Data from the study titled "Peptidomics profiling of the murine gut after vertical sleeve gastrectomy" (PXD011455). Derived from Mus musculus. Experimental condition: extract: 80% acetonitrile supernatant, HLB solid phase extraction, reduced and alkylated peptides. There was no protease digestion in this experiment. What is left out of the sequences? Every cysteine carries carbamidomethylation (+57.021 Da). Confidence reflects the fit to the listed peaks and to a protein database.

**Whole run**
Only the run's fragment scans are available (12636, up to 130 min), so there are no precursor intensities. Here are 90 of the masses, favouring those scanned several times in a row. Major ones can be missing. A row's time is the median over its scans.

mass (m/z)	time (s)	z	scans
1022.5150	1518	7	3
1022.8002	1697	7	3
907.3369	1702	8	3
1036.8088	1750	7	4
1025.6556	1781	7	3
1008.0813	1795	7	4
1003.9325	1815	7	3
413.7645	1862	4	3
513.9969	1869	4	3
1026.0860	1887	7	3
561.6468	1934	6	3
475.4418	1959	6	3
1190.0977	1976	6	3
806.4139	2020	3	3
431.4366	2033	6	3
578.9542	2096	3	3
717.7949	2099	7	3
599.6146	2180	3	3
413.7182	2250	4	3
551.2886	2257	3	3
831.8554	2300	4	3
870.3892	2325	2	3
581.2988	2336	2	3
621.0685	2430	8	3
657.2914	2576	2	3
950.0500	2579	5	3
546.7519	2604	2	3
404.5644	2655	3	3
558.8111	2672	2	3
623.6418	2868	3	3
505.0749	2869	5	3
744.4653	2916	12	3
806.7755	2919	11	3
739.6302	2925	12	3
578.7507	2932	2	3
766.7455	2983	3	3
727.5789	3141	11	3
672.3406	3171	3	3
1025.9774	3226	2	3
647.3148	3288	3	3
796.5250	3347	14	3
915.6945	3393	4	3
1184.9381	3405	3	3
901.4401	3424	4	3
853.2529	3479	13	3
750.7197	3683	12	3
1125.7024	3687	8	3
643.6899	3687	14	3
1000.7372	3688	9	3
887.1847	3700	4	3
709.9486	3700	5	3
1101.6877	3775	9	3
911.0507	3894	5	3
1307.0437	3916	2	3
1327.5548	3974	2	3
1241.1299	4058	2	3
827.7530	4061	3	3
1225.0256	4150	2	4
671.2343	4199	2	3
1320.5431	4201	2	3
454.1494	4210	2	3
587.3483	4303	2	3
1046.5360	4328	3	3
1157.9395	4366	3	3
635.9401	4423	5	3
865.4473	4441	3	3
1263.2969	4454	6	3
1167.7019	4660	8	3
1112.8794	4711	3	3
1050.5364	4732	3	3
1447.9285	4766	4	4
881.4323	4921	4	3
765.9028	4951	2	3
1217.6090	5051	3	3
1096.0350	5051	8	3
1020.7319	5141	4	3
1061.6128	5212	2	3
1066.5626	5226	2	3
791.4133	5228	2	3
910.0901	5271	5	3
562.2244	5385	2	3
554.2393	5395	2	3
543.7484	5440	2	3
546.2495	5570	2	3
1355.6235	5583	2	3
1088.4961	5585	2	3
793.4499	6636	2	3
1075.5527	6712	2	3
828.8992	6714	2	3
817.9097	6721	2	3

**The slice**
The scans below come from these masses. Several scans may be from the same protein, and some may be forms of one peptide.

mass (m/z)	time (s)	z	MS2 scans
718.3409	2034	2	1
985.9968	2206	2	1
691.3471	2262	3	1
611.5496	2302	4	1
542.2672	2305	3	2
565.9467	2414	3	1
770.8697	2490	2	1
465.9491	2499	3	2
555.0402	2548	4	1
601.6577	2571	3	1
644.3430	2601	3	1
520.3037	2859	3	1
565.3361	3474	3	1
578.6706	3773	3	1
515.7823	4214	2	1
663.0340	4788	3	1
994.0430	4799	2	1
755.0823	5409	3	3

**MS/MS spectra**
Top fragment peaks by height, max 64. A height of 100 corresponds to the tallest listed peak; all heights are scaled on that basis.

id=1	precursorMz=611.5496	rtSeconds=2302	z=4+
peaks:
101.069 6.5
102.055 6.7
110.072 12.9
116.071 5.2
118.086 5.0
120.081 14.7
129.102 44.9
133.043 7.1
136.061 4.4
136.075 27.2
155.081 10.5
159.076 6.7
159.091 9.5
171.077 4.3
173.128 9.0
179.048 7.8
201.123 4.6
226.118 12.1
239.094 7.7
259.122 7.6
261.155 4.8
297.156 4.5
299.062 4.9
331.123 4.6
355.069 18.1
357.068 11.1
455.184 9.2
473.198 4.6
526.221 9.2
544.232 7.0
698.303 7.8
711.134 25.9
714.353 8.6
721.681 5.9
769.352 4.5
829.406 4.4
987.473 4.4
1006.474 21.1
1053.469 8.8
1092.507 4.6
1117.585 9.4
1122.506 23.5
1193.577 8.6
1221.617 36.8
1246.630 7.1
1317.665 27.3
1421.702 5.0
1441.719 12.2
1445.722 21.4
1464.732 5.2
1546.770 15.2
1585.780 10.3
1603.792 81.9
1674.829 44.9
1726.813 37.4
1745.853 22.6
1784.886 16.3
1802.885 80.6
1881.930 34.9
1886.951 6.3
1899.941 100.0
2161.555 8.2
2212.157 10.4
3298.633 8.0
Fragment annotation: 101.07 = imm Q | 102.06 = imm E | 110.07 = imm H | 120.08 = imm F | 136.08 = imm Y | 155.08 = int. PG | 159.08 = b2+ | 226.12 = int. APG | 297.16 = int. AAPG | 331.12 = b4+ | 455.18 = b6-H2O+ | 473.20 = b6+ | 526.22 = b7-H2O+ | 544.23 = b7+ | 698.30 = b9+ | 714.35 = y11-H2O++ | 769.35 = b10+ | 829.41 = y14-NH3++ | 987.47 = y7-NH3+ | 1117.59 = y8+ | 1246.63 = y9+ | 1317.67 = y10+ | 1445.72 = y11+ | 1546.77 = y12+ | 1585.78 = y13-H2O+ | 1603.79 = y13+ | 1674.83 = y14+ | 1745.85 = y15+ | 1784.89 = y16-H2O+ | 1802.89 = y16+ | 1881.93 = y17-H2O+ | 1899.94 = y17+
Likeliest peptide: TGGDAAAPGAAGTQAELPHRRFEY [confident]
Source protein: Protein ERGIC-53 (Lman1, Q9D0F3)

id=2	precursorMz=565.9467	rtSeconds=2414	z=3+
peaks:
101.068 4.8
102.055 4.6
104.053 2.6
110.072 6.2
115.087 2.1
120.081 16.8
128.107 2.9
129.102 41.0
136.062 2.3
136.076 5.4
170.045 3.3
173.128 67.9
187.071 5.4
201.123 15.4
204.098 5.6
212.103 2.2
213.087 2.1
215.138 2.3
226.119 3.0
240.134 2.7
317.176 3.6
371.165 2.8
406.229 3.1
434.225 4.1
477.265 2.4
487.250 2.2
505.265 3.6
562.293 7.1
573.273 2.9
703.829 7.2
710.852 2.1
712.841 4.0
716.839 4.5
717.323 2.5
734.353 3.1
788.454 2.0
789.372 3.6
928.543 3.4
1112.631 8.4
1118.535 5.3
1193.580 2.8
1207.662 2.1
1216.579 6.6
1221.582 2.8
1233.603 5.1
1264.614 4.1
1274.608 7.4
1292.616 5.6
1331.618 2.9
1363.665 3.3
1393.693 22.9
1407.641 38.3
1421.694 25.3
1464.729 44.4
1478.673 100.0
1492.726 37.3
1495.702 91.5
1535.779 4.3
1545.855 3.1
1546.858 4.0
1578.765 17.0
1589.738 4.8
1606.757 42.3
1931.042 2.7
Fragment annotation: 120.08 = imm F | 173.13 = a2+ | 187.07 = y2-NH3+ | 201.12 = b2+ | 204.10 = y2+ | 717.32 = b6-NH3+ | 734.35 = b6+ | 789.37 = y14-NH3++ | 1118.54 = b9+ | 1216.58 = y11-NH3+ | 1233.60 = y11+ | 1274.61 = b11+ | 1331.62 = y12-NH3+ | 1393.69 = a12+ | 1421.69 = b12+ | 1464.73 = a13+ | 1478.67 = y13-NH3+ | 1492.73 = b13+ | 1495.70 = y13+ | 1589.74 = b14-NH3+ | 1606.76 = b14+
Likeliest peptide: TVFDRDNNRVGFANA [confident]
Source protein: Cathepsin D (Ctsd, P18242)

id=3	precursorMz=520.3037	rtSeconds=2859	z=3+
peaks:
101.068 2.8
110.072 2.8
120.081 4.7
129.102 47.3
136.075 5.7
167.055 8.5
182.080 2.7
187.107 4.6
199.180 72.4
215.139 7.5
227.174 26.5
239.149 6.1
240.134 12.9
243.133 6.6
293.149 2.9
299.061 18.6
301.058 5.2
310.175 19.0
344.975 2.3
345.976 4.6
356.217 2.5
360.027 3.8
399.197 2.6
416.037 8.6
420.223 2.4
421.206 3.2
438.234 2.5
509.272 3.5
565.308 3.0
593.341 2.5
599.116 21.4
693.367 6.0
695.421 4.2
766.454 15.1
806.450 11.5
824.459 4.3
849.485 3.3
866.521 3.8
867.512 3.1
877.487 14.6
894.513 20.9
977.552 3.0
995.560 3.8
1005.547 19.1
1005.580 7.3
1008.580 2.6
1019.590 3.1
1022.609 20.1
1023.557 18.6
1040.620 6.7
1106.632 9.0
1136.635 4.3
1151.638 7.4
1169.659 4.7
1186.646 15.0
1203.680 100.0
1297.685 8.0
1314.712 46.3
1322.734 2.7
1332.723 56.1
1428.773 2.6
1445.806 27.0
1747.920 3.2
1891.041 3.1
Fragment annotation: 136.08 = imm Y | 182.08 = y1+ | 199.18 = a2+ | 215.14 = int. IE-CO | 227.17 = b2+ | 243.13 = int. IE | 293.15 = y2-NH3+ | 310.18 = y2+ | 356.22 = b3+ | 420.22 = y3-H2O+ | 421.21 = y3-NH3+ | 438.23 = y3+ | 509.27 = y4+ | 593.34 = y10-H2O++ | 695.42 = int. PSLRQL | 1019.59 = y8+ | 1106.63 = y9+ | 1186.65 = y10-NH3+ | 1203.68 = y10+ | 1314.71 = y11-H2O+ | 1332.72 = y11+ | 1428.77 = y12-NH3+ | 1445.81 = y12+
Likeliest peptide: IIEPSLRQLAQKY [confident]
Source protein: Ubiquitin-ribosomal protein eL40 fusion protein (Uba52, P62984)

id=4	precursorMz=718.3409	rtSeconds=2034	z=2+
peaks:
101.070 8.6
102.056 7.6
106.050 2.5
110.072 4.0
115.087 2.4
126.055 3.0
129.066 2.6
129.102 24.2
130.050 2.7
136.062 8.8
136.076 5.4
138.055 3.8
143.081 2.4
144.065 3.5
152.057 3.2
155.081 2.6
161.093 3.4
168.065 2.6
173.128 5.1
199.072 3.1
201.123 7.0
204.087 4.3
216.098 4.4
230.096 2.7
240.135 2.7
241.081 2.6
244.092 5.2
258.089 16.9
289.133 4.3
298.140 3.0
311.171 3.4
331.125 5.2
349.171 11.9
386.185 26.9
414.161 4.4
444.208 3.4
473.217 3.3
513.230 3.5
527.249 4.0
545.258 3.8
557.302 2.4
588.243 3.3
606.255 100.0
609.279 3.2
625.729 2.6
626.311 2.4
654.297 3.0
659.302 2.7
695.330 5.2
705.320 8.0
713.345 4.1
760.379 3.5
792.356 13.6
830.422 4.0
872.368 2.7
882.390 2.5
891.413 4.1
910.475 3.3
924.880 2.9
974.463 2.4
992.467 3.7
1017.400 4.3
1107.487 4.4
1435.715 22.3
Fragment annotation: 101.07 = imm Q | 173.13 = a2+ | 201.12 = b2+ | 216.10 = int. SQ | 230.10 = int. PC-CO | 244.09 = int. QD | 258.09 = int. PC | 289.13 = int. CK | 311.17 = b3-H2O+ | 331.13 = int. SQD | 349.17 = y3+ | 386.19 = int. PCK | 444.21 = b4+ | 473.22 = int. PCKS | 527.25 = b5-H2O+ | 545.26 = b5+ | 588.24 = y5-H2O+ | 606.26 = y5+ | 609.28 = y11-H2O++ | 626.31 = b6-H2O+ | 705.32 = y6+ | 713.35 = b7-H2O+ | 792.36 = y7+ | 830.42 = b8+ | 891.41 = y8+ | 974.46 = y9-H2O+ | 992.47 = y9+ | 1107.49 = y10+
Likeliest peptide: LSQDTVSVPCKSD [confident]
Source protein: Cathepsin D (Ctsd, P18242)

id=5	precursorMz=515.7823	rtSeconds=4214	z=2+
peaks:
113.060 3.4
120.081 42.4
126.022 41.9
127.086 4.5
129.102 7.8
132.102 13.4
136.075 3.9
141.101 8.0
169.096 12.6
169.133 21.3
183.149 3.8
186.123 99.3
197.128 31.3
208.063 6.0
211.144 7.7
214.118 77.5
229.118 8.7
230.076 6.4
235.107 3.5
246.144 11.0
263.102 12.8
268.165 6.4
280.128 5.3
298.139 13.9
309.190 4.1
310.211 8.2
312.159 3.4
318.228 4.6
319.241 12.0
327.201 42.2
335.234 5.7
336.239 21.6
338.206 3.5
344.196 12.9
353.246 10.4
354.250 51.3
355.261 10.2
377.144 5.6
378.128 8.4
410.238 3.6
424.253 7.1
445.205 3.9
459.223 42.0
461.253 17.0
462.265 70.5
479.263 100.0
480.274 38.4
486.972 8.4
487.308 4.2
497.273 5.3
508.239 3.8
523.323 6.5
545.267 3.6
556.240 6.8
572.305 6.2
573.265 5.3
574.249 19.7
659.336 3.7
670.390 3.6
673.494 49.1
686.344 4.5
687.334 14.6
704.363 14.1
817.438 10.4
Fragment annotation: 120.08 = imm F | 132.10 = y1+ | 186.12 = a2+ | 214.12 = b2+ | 229.12 = y2-NH3+ | 246.14 = y2+ | 309.19 = b3-H2O+ | 310.21 = int. VLP | 327.20 = b3+ | 344.20 = int. PVF | 377.14 = int. FDN | 424.25 = b4+ | 459.22 = int. PVFD | 508.24 = y4+ | 523.32 = b5+ | 573.27 = int. PVFDN | 670.39 = b6+ | 686.34 = y6-H2O+ | 687.33 = y6-NH3+ | 704.36 = y6+ | 817.44 = y7+
Likeliest peptide: NVLPVFDNL [confident]
Source protein: Cathepsin D (Ctsd, P18242)

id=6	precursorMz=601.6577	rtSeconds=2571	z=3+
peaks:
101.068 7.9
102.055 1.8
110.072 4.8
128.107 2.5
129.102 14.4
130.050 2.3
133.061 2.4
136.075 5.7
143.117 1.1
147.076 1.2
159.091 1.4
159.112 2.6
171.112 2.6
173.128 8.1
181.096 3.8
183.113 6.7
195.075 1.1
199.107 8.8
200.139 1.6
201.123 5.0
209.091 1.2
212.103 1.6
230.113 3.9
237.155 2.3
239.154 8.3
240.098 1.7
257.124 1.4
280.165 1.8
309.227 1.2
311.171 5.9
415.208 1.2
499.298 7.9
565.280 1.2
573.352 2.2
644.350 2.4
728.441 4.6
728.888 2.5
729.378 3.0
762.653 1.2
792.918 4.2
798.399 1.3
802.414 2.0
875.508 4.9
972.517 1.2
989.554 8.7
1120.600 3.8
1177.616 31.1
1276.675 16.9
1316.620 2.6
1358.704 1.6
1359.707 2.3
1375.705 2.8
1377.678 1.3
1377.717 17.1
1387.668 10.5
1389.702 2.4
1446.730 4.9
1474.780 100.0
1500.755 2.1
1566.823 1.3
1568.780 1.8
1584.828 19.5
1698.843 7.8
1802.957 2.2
Fragment annotation: 171.11 = y2-H2O+ | 173.13 = a2+ | 181.10 = int. PT-H2O | 183.11 = b2-H2O+ | 199.11 = int. PT | 201.12 = b2+ | 212.10 = int. TQ-H2O | 230.11 = int. TQ | 311.17 = b3-H2O+ | 499.30 = y5+ | 728.44 = y7+ | 728.89 = y14-H2O++ | 729.38 = y14-NH3++ | 792.92 = y15-H2O++ | 875.51 = y8+ | 972.52 = y9-NH3+ | 989.55 = y9+ | 1120.60 = y10+ | 1177.62 = y11+ | 1276.68 = y12+ | 1359.71 = y13-H2O+ | 1377.72 = y13+ | 1474.78 = y14+ | 1584.83 = y15-H2O+ | 1802.96 = parent+
Likeliest peptide: VTQPTVGMNFKTPRGAV [confident]
Source protein: Small ribosomal subunit protein eS17 (Rps17, P63276)

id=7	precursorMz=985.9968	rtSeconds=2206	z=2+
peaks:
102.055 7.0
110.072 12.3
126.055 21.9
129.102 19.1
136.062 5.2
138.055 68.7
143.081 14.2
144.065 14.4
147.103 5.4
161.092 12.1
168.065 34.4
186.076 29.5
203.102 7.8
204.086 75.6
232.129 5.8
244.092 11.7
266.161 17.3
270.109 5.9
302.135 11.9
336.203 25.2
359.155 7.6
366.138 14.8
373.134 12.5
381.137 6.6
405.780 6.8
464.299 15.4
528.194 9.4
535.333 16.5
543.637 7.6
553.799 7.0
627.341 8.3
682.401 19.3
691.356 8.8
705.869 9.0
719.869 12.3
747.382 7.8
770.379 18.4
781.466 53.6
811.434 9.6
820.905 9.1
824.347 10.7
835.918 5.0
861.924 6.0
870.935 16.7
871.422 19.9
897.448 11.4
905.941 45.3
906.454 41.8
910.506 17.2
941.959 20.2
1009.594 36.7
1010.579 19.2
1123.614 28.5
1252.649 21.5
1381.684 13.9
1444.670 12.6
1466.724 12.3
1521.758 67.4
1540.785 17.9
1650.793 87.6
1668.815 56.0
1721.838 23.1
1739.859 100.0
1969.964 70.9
Fragment annotation: 102.06 = imm E | 110.07 = imm H | 143.08 = y2-H2O+ | 161.09 = y2+ | 232.13 = y3+ | 244.09 = int. NE | 266.16 = int. HK | 302.14 = int. TEA | 336.20 = b3+ | 359.16 = int. GTEA | 373.13 = int. NEE | 464.30 = b4+ | 535.33 = b5+ | 553.80 = b10-NH3++ | 682.40 = b6+ | 691.36 = b12++ | 719.87 = b13++ | 770.38 = b14++ | 781.47 = b7+ | 861.92 = b16-NH3++ | 897.45 = b17-NH3++ | 905.94 = b17++ | 910.51 = b8+ | 1009.59 = b9+ | 1123.61 = b10+ | 1252.65 = b11+ | 1381.68 = b12+ | 1521.76 = b14-H2O+ | 1650.79 = b15-H2O+ | 1668.82 = b15+ | 1721.84 = b16-H2O+ | 1739.86 = b16+
Likeliest peptide: VVHKAFVEVNEEGTEAAAA [confident]
Source protein: Serpin B6 (Serpinb6, Q60854)

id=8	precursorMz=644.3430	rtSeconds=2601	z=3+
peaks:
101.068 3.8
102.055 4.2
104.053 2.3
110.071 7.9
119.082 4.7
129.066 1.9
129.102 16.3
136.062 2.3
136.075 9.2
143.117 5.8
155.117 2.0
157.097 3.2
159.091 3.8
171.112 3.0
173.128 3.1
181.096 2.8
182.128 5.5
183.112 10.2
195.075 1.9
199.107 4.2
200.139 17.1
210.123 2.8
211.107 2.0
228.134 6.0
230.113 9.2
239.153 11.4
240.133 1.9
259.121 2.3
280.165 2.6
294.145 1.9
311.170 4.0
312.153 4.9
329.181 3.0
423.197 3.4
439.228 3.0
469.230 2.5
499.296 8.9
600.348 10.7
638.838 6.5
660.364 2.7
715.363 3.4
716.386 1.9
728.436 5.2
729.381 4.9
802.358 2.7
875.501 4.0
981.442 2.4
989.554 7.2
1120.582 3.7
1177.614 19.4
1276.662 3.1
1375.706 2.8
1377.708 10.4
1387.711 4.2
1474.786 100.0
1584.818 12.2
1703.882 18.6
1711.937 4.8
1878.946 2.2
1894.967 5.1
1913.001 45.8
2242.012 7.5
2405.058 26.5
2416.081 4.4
Relative to scan 6, this peptide measures about 128.06 Da heavier. The peaks in common include scan 6's y7+, y8+, y9+, y10+, y11+, y12+, y13+ and y14+. Moved by the same mass: that scan's b2+ to 329.18 (b3+ here).
Fragment annotation: 104.05 = imm M | 129.07 = int. GA | 129.10 = int. VG-CO | 157.10 = int. VG | 171.11 = y2-H2O+ | 181.10 = int. PT-H2O | 199.11 = int. PT | 200.14 = a2+ | 210.12 = b2-H2O+ | 211.11 = b2-NH3+ | 228.13 = b2+ | 230.11 = int. TQ | 311.17 = b3-H2O+ | 312.15 = b3-NH3+ | 329.18 = b3+ | 439.23 = b4-H2O+ | 499.30 = y5+ | 600.35 = y6+ | 638.84 = y12++ | 728.44 = y7+ | 729.38 = y14-NH3++ | 875.50 = y8+ | 989.55 = y9+ | 1120.58 = y10+ | 1177.61 = y11+ | 1276.66 = y12+ | 1377.71 = y13+ | 1474.79 = y14+ | 1584.82 = y15-H2O+ | 1703.88 = y16+
Likeliest peptide: QVTQPTVGMNFKTPRGAV [confident]
Source protein: Small ribosomal subunit protein eS17 (Rps17, P63276)

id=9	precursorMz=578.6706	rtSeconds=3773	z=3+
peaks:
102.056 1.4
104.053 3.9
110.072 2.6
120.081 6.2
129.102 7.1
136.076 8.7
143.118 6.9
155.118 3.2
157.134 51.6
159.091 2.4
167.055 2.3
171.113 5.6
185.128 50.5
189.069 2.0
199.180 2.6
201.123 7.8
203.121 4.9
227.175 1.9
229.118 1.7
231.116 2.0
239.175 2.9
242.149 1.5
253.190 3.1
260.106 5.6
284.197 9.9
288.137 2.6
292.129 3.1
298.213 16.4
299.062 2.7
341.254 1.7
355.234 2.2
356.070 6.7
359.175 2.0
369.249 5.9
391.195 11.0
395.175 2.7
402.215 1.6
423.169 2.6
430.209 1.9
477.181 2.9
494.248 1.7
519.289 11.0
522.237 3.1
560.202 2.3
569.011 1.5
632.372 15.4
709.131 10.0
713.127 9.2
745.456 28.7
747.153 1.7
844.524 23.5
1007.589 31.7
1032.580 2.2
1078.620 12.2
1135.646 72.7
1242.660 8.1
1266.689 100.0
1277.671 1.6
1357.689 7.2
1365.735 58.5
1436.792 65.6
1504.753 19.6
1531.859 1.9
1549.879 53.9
Fragment annotation: 102.06 = imm E | 104.05 = imm M | 136.08 = imm Y | 143.12 = int. AV-CO | 157.13 = a2+ | 171.11 = int. AV | 185.13 = b2+ | 189.07 = int. MG | 199.18 = int. LL-CO | 203.12 = int. VM-CO | 227.18 = int. LL | 231.12 = int. VM | 260.11 = int. MGA | 284.20 = int. LAV | 288.14 = int. VMG | 292.13 = int. GAY | 298.21 = b3+ | 341.25 = a4+ | 359.18 = int. AVMG | 369.25 = b4+ | 391.20 = y3+ | 423.17 = int. MGAY | 519.29 = y4+ | 632.37 = y5+ | 745.46 = y6+ | 844.52 = y7+ | 1007.59 = y8+ | 1078.62 = y9+ | 1135.65 = y10+ | 1266.69 = y11+ | 1436.79 = y13+ | 1531.86 = y14-H2O+ | 1549.88 = y14+
Likeliest peptide: ALLAVMGAYVLLKRES [confident]
Source protein: Signal peptidase complex catalytic subunit SEC11C (Sec11c, Q9D8V7)

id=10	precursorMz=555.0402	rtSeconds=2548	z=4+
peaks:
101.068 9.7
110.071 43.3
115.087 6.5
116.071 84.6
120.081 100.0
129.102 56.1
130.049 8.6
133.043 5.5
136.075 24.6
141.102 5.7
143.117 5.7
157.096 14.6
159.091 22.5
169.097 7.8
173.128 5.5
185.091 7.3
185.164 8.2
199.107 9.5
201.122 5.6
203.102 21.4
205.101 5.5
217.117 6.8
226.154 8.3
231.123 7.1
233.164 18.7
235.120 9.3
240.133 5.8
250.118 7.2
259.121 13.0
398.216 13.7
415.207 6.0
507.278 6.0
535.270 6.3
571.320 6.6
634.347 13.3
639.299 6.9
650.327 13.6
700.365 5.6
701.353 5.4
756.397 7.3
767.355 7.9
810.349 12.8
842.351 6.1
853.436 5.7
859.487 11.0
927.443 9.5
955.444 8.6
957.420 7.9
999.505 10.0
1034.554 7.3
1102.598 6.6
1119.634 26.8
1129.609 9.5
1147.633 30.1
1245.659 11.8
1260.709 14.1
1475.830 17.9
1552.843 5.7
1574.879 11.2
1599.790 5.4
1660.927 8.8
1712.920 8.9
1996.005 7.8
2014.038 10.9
Fragment annotation: 110.07 = imm H | 116.07 = y1+ | 120.08 = imm F | 133.04 = imm C(cam) | 185.09 = y2-H2O+ | 203.10 = y2+ | 233.16 = a2+ | 398.22 = b3+ | 507.28 = a4+ | 535.27 = b4+ | 634.35 = b5+ | 650.33 = y6+ | 701.35 = b18+++ | 810.35 = y7+ | 957.42 = y8+ | 999.51 = b17-NH3++ | 1034.55 = b9+ | 1119.63 = a10+ | 1129.61 = b10-H2O+ | 1147.63 = b10+ | 1260.71 = b11+
Likeliest peptide: FIHHVKTNGILFCGRFSSP [confident]
Source protein: Serpin B6 (Serpinb6, Q60854)

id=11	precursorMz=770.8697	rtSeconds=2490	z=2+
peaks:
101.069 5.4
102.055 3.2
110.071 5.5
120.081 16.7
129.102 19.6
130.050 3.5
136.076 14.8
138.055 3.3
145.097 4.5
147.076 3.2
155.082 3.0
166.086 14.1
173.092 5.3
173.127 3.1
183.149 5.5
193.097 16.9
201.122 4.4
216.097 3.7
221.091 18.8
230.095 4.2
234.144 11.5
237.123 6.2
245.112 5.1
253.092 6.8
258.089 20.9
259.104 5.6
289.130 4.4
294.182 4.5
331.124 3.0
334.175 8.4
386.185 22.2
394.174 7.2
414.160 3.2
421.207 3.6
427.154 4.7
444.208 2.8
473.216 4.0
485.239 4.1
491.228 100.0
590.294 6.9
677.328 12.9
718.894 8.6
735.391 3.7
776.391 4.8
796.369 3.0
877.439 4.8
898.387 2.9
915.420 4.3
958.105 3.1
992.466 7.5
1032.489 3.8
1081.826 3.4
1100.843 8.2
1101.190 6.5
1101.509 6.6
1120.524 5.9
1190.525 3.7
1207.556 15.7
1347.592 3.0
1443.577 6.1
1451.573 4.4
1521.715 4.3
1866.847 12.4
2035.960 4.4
Fragment annotation: 101.07 = imm Q | 136.08 = imm Y | 173.13 = int. LS-CO | 193.10 = a2+ | 201.12 = int. LS | 216.10 = int. SQ | 221.09 = b2+ | 230.10 = int. PC-CO | 234.14 = y2+ | 258.09 = int. PC | 289.13 = int. CK | 331.12 = int. SQD | 334.18 = b3+ | 386.19 = int. PCK | 394.17 = y3+ | 421.21 = b4+ | 444.21 = int. LSQD | 473.22 = y4-H2O+ | 491.23 = y4+ | 590.29 = y5+ | 677.33 = y6+ | 776.39 = y7+ | 877.44 = y8+ | 992.47 = y9+ | 1032.49 = b10-H2O+ | 1120.52 = y10+ | 1190.53 = y11-NH3+ | 1207.56 = y11+
Likeliest peptide: GYLSQDTVSVPCKS [confident]
Source protein: Cathepsin D (Ctsd, P18242)

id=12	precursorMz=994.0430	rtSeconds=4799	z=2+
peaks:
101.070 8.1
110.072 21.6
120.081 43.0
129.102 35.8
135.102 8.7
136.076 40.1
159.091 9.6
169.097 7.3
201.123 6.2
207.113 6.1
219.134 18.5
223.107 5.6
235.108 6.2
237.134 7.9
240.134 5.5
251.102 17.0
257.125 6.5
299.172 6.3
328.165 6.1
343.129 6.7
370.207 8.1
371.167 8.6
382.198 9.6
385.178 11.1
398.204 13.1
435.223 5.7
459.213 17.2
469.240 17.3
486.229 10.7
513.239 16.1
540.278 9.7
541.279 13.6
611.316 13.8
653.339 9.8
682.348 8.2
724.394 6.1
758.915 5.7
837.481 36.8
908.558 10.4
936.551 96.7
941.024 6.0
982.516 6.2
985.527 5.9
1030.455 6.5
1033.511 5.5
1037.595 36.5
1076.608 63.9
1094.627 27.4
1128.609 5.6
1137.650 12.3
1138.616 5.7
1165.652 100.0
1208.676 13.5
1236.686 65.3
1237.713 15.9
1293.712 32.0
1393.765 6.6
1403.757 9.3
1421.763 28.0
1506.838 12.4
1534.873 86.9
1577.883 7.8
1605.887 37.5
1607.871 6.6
Fragment annotation: 101.07 = imm Q | 136.08 = imm Y | 201.12 = y2-H2O+ | 207.11 = int. AY-CO | 219.13 = y2+ | 223.11 = int. YS-CO | 235.11 = int. AY | 251.10 = int. YS | 257.13 = int. AGQ | 299.17 = int. GQI | 370.21 = int. AGQI | 382.20 = y3+ | 435.22 = y4-H2O+ | 724.39 = b6+ | 758.92 = b15-H2O++ | 837.48 = b7+ | 908.56 = a8+ | 936.55 = b8+ | 985.53 = parent-NH3++ | 1033.51 = y11-H2O+ | 1037.60 = b9+ | 1076.61 = b10-H2O+ | 1094.63 = b10+ | 1165.65 = b11+ | 1236.69 = b12+ | 1293.71 = b13+ | 1403.76 = b14-H2O+ | 1421.76 = b14+ | 1534.87 = b15+ | 1605.89 = b16+
Likeliest peptide: [+42.0106]-SEPIRVLVTGAAGQIAYSL [confident]
Source protein: Malate dehydrogenase, cytoplasmic (Mdh1, P14152)

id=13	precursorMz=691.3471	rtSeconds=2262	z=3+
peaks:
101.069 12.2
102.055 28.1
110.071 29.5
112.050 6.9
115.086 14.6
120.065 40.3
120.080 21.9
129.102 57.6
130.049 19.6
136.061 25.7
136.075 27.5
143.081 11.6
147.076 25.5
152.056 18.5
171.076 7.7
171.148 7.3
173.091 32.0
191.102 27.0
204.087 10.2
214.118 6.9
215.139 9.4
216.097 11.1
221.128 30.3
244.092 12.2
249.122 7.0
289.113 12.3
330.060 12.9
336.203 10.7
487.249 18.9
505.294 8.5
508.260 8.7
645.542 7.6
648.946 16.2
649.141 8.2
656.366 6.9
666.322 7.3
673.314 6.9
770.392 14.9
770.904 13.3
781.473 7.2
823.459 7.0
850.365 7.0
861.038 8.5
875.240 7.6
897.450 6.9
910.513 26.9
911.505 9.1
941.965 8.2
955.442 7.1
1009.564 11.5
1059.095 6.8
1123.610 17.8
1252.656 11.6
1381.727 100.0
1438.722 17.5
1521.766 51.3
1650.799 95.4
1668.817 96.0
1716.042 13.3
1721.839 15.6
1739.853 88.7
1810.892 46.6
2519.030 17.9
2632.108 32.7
Against scan 7, this peptide measures about 101.04 Da heavier. The peaks in common include scan 7's b3+, b7+, b8+, b10+, b11+, b14++, b15+ and b16+.
Fragment annotation: 102.06 = y1-H2O+ | 110.07 = imm H | 115.09 = int. AA-CO | 120.07 = y1+ | 120.08 = imm F | 143.08 = int. AA | 171.15 = a2+ | 173.09 = y2-H2O+ | 191.10 = y2+ | 214.12 = int. VN | 216.10 = int. NE-CO | 244.09 = int. NE | 336.20 = b3+ | 505.29 = b9++ | 673.31 = y8-H2O+ | 770.39 = b14++ | 781.47 = b7+ | 910.51 = b8+ | 1123.61 = b10+ | 1252.66 = b11+ | 1438.72 = b13+ | 1521.77 = b14-H2O+ | 1650.80 = b15-H2O+ | 1668.82 = b15+ | 1721.84 = b16-H2O+ | 1739.85 = b16+ | 1810.89 = b17+
Likeliest peptide: VVHKAFVEVNEEGTEAAAAT [confident]
Source protein: Serpin B6 (Serpinb6, Q60854)

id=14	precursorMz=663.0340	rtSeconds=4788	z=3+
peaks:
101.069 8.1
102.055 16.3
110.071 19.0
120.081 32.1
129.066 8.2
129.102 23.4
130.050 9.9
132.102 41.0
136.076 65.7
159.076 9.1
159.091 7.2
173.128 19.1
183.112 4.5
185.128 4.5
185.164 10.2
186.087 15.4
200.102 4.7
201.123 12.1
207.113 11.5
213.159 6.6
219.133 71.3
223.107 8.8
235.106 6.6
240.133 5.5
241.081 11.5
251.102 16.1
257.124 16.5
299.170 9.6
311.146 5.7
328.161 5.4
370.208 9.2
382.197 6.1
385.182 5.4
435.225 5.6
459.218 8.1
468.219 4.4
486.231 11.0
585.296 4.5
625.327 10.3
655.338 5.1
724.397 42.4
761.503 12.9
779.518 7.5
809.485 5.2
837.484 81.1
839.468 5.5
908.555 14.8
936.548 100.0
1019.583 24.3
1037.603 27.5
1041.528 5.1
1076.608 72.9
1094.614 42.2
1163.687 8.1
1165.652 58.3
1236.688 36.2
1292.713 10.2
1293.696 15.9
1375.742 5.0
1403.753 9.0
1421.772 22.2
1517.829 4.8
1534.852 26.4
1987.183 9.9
Same neutral mass as scan 12, at another charge and at about the same time. The peaks in common include that scan's b10+, b11+, b12+, b13+, b14+, b15+, y2+ and y3+.
Fragment annotation: 102.06 = a1+ | 129.07 = int. GA | 130.05 = b1+ | 132.10 = y1+ | 136.08 = imm Y | 159.08 = int. TG | 185.13 = int. IA | 185.16 = int. VL-CO | 186.09 = int. GQ | 200.10 = int. GAA | 201.12 = y2-H2O+ | 207.11 = int. AY-CO | 213.16 = int. VL | 219.13 = y2+ | 223.11 = int. YS-CO | 235.11 = int. AY | 241.08 = b2-H2O+ | 251.10 = int. YS | 257.12 = int. AGQ | 299.17 = int. GQI | 328.16 = int. AAGQ | 370.21 = int. AGQI | 382.20 = y3+ | 435.23 = y4-H2O+ | 625.33 = b5+ | 724.40 = b6+ | 809.49 = a7+ | 837.48 = b7+ | 908.56 = a8+ | 936.55 = b8+ | 1019.58 = b9-H2O+ | 1037.60 = b9+ | 1076.61 = b10-H2O+ | 1094.61 = b10+ | 1165.65 = b11+ | 1236.69 = b12+ | 1293.70 = b13+ | 1403.75 = b14-H2O+ | 1421.77 = b14+ | 1517.83 = b15-NH3+ | 1534.85 = b15+
Likeliest peptide: [+42.0106]-SEPIRVLVTGAAGQIAYSL [confident]
Source protein: Malate dehydrogenase, cytoplasmic (Mdh1, P14152)

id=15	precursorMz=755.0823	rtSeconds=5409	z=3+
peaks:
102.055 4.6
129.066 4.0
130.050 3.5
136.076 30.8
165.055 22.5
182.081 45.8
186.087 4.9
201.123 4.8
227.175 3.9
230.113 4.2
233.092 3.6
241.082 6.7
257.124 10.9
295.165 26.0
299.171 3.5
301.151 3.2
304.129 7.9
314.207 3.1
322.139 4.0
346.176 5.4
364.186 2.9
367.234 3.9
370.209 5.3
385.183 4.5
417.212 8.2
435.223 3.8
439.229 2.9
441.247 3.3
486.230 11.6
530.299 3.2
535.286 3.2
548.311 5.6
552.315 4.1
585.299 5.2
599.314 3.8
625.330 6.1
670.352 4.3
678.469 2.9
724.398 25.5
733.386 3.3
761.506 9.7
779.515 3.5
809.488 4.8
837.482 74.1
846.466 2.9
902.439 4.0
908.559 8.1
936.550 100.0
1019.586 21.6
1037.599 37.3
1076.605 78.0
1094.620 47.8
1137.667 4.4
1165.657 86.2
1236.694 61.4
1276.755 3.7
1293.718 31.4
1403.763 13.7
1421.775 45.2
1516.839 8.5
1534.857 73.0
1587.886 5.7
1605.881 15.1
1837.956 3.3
Against scan 14, this peptide measures about 276.14 Da heavier. Recurring here: scan 14's b8+, b9+, b10+, b11+, b12+, b13+, b14+ and b15+.
Fragment annotation: 102.06 = a1+ | 129.07 = int. GA | 130.05 = b1+ | 136.08 = imm Y | 182.08 = y1+ | 186.09 = int. GQ | 201.12 = int. VT | 227.18 = int. LL | 230.11 = int. TGA | 241.08 = b2-H2O+ | 257.12 = int. AGQ | 295.17 = y2+ | 299.17 = int. GQI | 301.15 = int. TGAA | 304.13 = int. AYS-H2O | 314.21 = int. LVT | 322.14 = int. AYS | 346.18 = int. YSL-H2O | 364.19 = int. YSL | 370.21 = int. AGQI | 435.22 = int. IAYS | 625.33 = b5+ | 678.47 = int. PIRVLV | 724.40 = b6+ | 809.49 = a7+ | 837.48 = b7+ | 908.56 = a8+ | 936.55 = b8+ | 1019.59 = b9-H2O+ | 1037.60 = b9+ | 1076.61 = b10-H2O+ | 1094.62 = b10+ | 1137.67 = a11+ | 1165.66 = b11+ | 1236.69 = b12+ | 1293.72 = b13+ | 1403.76 = b14-H2O+ | 1421.78 = b14+ | 1516.84 = b15-H2O+ | 1534.86 = b15+ | 1587.89 = b16-H2O+ | 1605.88 = b16+
Likeliest peptide: [+42.0106]-SEPIRVLVTGAAGQIAYSLLY [confident]
Source protein: Malate dehydrogenase, cytoplasmic (Mdh1, P14152)

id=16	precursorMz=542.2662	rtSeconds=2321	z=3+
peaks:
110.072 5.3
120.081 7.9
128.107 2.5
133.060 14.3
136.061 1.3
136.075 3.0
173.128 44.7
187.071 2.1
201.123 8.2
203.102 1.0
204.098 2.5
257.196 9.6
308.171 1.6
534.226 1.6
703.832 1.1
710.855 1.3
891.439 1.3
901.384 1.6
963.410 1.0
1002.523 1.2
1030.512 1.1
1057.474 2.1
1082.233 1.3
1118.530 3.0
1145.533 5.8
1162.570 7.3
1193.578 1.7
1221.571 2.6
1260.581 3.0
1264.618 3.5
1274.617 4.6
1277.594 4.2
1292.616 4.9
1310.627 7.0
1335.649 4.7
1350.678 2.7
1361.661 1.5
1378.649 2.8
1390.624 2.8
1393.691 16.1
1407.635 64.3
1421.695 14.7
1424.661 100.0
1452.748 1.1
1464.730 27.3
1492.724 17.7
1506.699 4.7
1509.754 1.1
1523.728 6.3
Relative to scan 2, the neutral mass is about 71.04 Da lighter. Shared peaks include scan 2's b2+, b9+, b11+, b12+ and b13+. Shifted by that mass: that scan's y2+ to 133.06 (y1+ here), y11+ to 1162.57 (y10+ here), y13+ to 1424.66 (y12+ here).
Fragment annotation: 120.08 = imm F | 133.06 = y1+ | 173.13 = a2+ | 187.07 = y2-NH3+ | 201.12 = b2+ | 204.10 = y2+ | 534.23 = int. FDRD | 703.83 = y12-H2O++ | 891.44 = y8+ | 1118.53 = b9+ | 1145.53 = y10-NH3+ | 1162.57 = y10+ | 1274.62 = b11+ | 1277.59 = y11+ | 1393.69 = a12+ | 1407.64 = y12-NH3+ | 1421.70 = b12+ | 1424.66 = y12+ | 1464.73 = a13+ | 1492.72 = b13+ | 1506.70 = y13-NH3+ | 1523.73 = y13+
Likeliest peptide: TVFDRDNNRVGFAN [confident]
Source protein: Cathepsin D (Ctsd, P18242)

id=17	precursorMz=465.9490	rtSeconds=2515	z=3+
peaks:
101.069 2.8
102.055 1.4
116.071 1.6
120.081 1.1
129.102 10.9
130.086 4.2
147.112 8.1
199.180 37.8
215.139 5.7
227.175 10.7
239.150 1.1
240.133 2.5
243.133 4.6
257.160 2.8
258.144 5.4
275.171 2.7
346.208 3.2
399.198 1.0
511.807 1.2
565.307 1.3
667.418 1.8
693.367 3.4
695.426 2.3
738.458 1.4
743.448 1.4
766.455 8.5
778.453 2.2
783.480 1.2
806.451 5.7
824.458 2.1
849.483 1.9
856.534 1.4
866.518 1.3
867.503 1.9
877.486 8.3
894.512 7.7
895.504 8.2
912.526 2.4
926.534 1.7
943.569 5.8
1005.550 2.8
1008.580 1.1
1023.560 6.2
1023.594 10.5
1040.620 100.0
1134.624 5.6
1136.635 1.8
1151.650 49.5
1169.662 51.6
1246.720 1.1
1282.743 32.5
Against scan 3, the neutral mass is about 163.06 Da lighter. Recurring here: that scan's b2+. Moved by the same mass: scan 3's y2+ to 147.11 (y1+ here), y3+ to 275.17 (y2+ here), y4+ to 346.21 (y3+ here), y8+ to 856.53 (y7+ here), y9+ to 943.57 (y8+ here).
Fragment annotation: 101.07 = imm Q | 102.06 = imm E | 129.10 = y1-H2O+ | 130.09 = y1-NH3+ | 147.11 = y1+ | 199.18 = a2+ | 215.14 = int. IE-CO | 227.18 = b2+ | 243.13 = int. IE | 257.16 = y2-H2O+ | 258.14 = y2-NH3+ | 275.17 = y2+ | 346.21 = y3+ | 511.81 = y9-H2O++ | 743.45 = y6+ | 856.53 = y7+ | 926.53 = y8-NH3+ | 943.57 = y8+ | 1023.59 = y9-NH3+ | 1040.62 = y9+ | 1151.65 = y10-H2O+ | 1169.66 = y10+ | 1282.74 = y11+
Likeliest peptide: IIEPSLRQLAQK [confident]
Source protein: Ubiquitin-ribosomal protein eL40 fusion protein (Uba52, P62984)

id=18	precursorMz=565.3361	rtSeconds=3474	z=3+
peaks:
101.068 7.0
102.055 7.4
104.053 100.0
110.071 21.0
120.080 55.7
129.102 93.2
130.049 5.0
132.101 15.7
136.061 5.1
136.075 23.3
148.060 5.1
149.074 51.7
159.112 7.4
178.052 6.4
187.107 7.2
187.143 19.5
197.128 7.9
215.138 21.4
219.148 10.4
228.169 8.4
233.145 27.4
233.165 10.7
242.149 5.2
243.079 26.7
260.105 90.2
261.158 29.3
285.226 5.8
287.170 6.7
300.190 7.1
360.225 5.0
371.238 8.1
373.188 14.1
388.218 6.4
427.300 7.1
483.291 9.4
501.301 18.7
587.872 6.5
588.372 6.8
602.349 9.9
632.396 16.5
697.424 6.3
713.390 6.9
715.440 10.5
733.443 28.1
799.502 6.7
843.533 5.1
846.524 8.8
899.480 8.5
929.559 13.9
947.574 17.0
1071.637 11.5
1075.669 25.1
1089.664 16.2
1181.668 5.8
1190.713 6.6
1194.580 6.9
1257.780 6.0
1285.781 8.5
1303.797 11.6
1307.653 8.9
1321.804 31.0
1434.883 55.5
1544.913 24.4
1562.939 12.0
Fragment annotation: 104.05 = imm M | 120.08 = imm F | 132.10 = y1+ | 215.14 = y2-H2O+ | 228.17 = int. VK | 233.17 = int. IF-CO | 242.15 = int. QI | 243.08 = b2-NH3+ | 260.11 = b2+ | 261.16 = int. IF | 287.17 = int. TGK | 360.23 = int. IFV | 373.19 = b3+ | 388.22 = int. TGKT | 587.87 = y11++ | 588.37 = y11++ 13C | 632.40 = y6+ | 733.44 = y7+ | 846.52 = y8+ | 929.56 = y9-H2O+ | 947.57 = y9+ | 1075.67 = y10+ | 1303.80 = y12-H2O+ | 1321.80 = y12+ | 1434.88 = y13+ | 1562.94 = y14+
Likeliest peptide: MQIFVKTLTGKTITL [confident]
Source protein: Ubiquitin-ribosomal protein eL40 fusion protein (Uba52, P62984) (or a close relative)

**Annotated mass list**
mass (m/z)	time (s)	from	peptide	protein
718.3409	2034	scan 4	LSQDTVSVPCKSD	Ctsd
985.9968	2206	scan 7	VVHKAFVEVNEEGTEAAAA	Serpinb6
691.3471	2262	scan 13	VVHKAFVEVNEEGTEAAAAT	Serpinb6
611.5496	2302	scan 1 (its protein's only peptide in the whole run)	TGGDAAAPGAAGTQAELPHRRFEY	Lman1 (rests on one peptide)
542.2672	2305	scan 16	TVFDRDNNRVGFAN	Ctsd
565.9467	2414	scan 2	TVFDRDNNRVGFANA	Ctsd
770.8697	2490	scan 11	GYLSQDTVSVPCKS	Ctsd
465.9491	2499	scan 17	IIEPSLRQLAQK	Uba52
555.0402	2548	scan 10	FIHHVKTNGILFCGRFSSP	Serpinb6
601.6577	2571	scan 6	VTQPTVGMNFKTPRGAV	Rps17
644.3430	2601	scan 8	QVTQPTVGMNFKTPRGAV	Rps17
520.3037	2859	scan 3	IIEPSLRQLAQKY	Uba52
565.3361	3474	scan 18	MQIFVKTLTGKTITL	Uba52 (or a close relative)
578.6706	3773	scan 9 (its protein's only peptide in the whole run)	ALLAVMGAYVLLKRES	Sec11c (rests on one peptide)
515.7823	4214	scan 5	NVLPVFDNL	Ctsd
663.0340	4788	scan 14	[+42.0106]-SEPIRVLVTGAAGQIAYSL	Mdh1
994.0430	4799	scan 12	[+42.0106]-SEPIRVLVTGAAGQIAYSL	Mdh1
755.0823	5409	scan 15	[+42.0106]-SEPIRVLVTGAAGQIAYSLLY	Mdh1

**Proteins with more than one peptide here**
- Scans 2, 4, 5, 11 and 16: 5 peptides of Cathepsin D (Ctsd, P18242). These scans cover residues 149-163, 208-216 and 393-407 of its 410 residues.
- Scans 3, 17 and 18: 3 peptides of Ubiquitin-ribosomal protein eL40 fusion protein (Uba52, P62984). These scans cover residues 1-15 and 77-89 of its 128 residues. 1 of the peptides could also come from a close relative.
- Scans 6 and 8: 2 peptides of Small ribosomal subunit protein eS17 (Rps17, P63276). These scans cover residues 118-135 of its 135 residues.
- Scans 7, 10 and 13: 3 peptides of Serpin B6 (Serpinb6, Q60854). These scans cover residues 317-336 and 360-378 of its 378 residues.
- Scans 12, 14 and 15: 2 peptides of Malate dehydrogenase, cytoplasmic (Mdh1, P14152). These scans cover residues 2-22 of its 334 residues.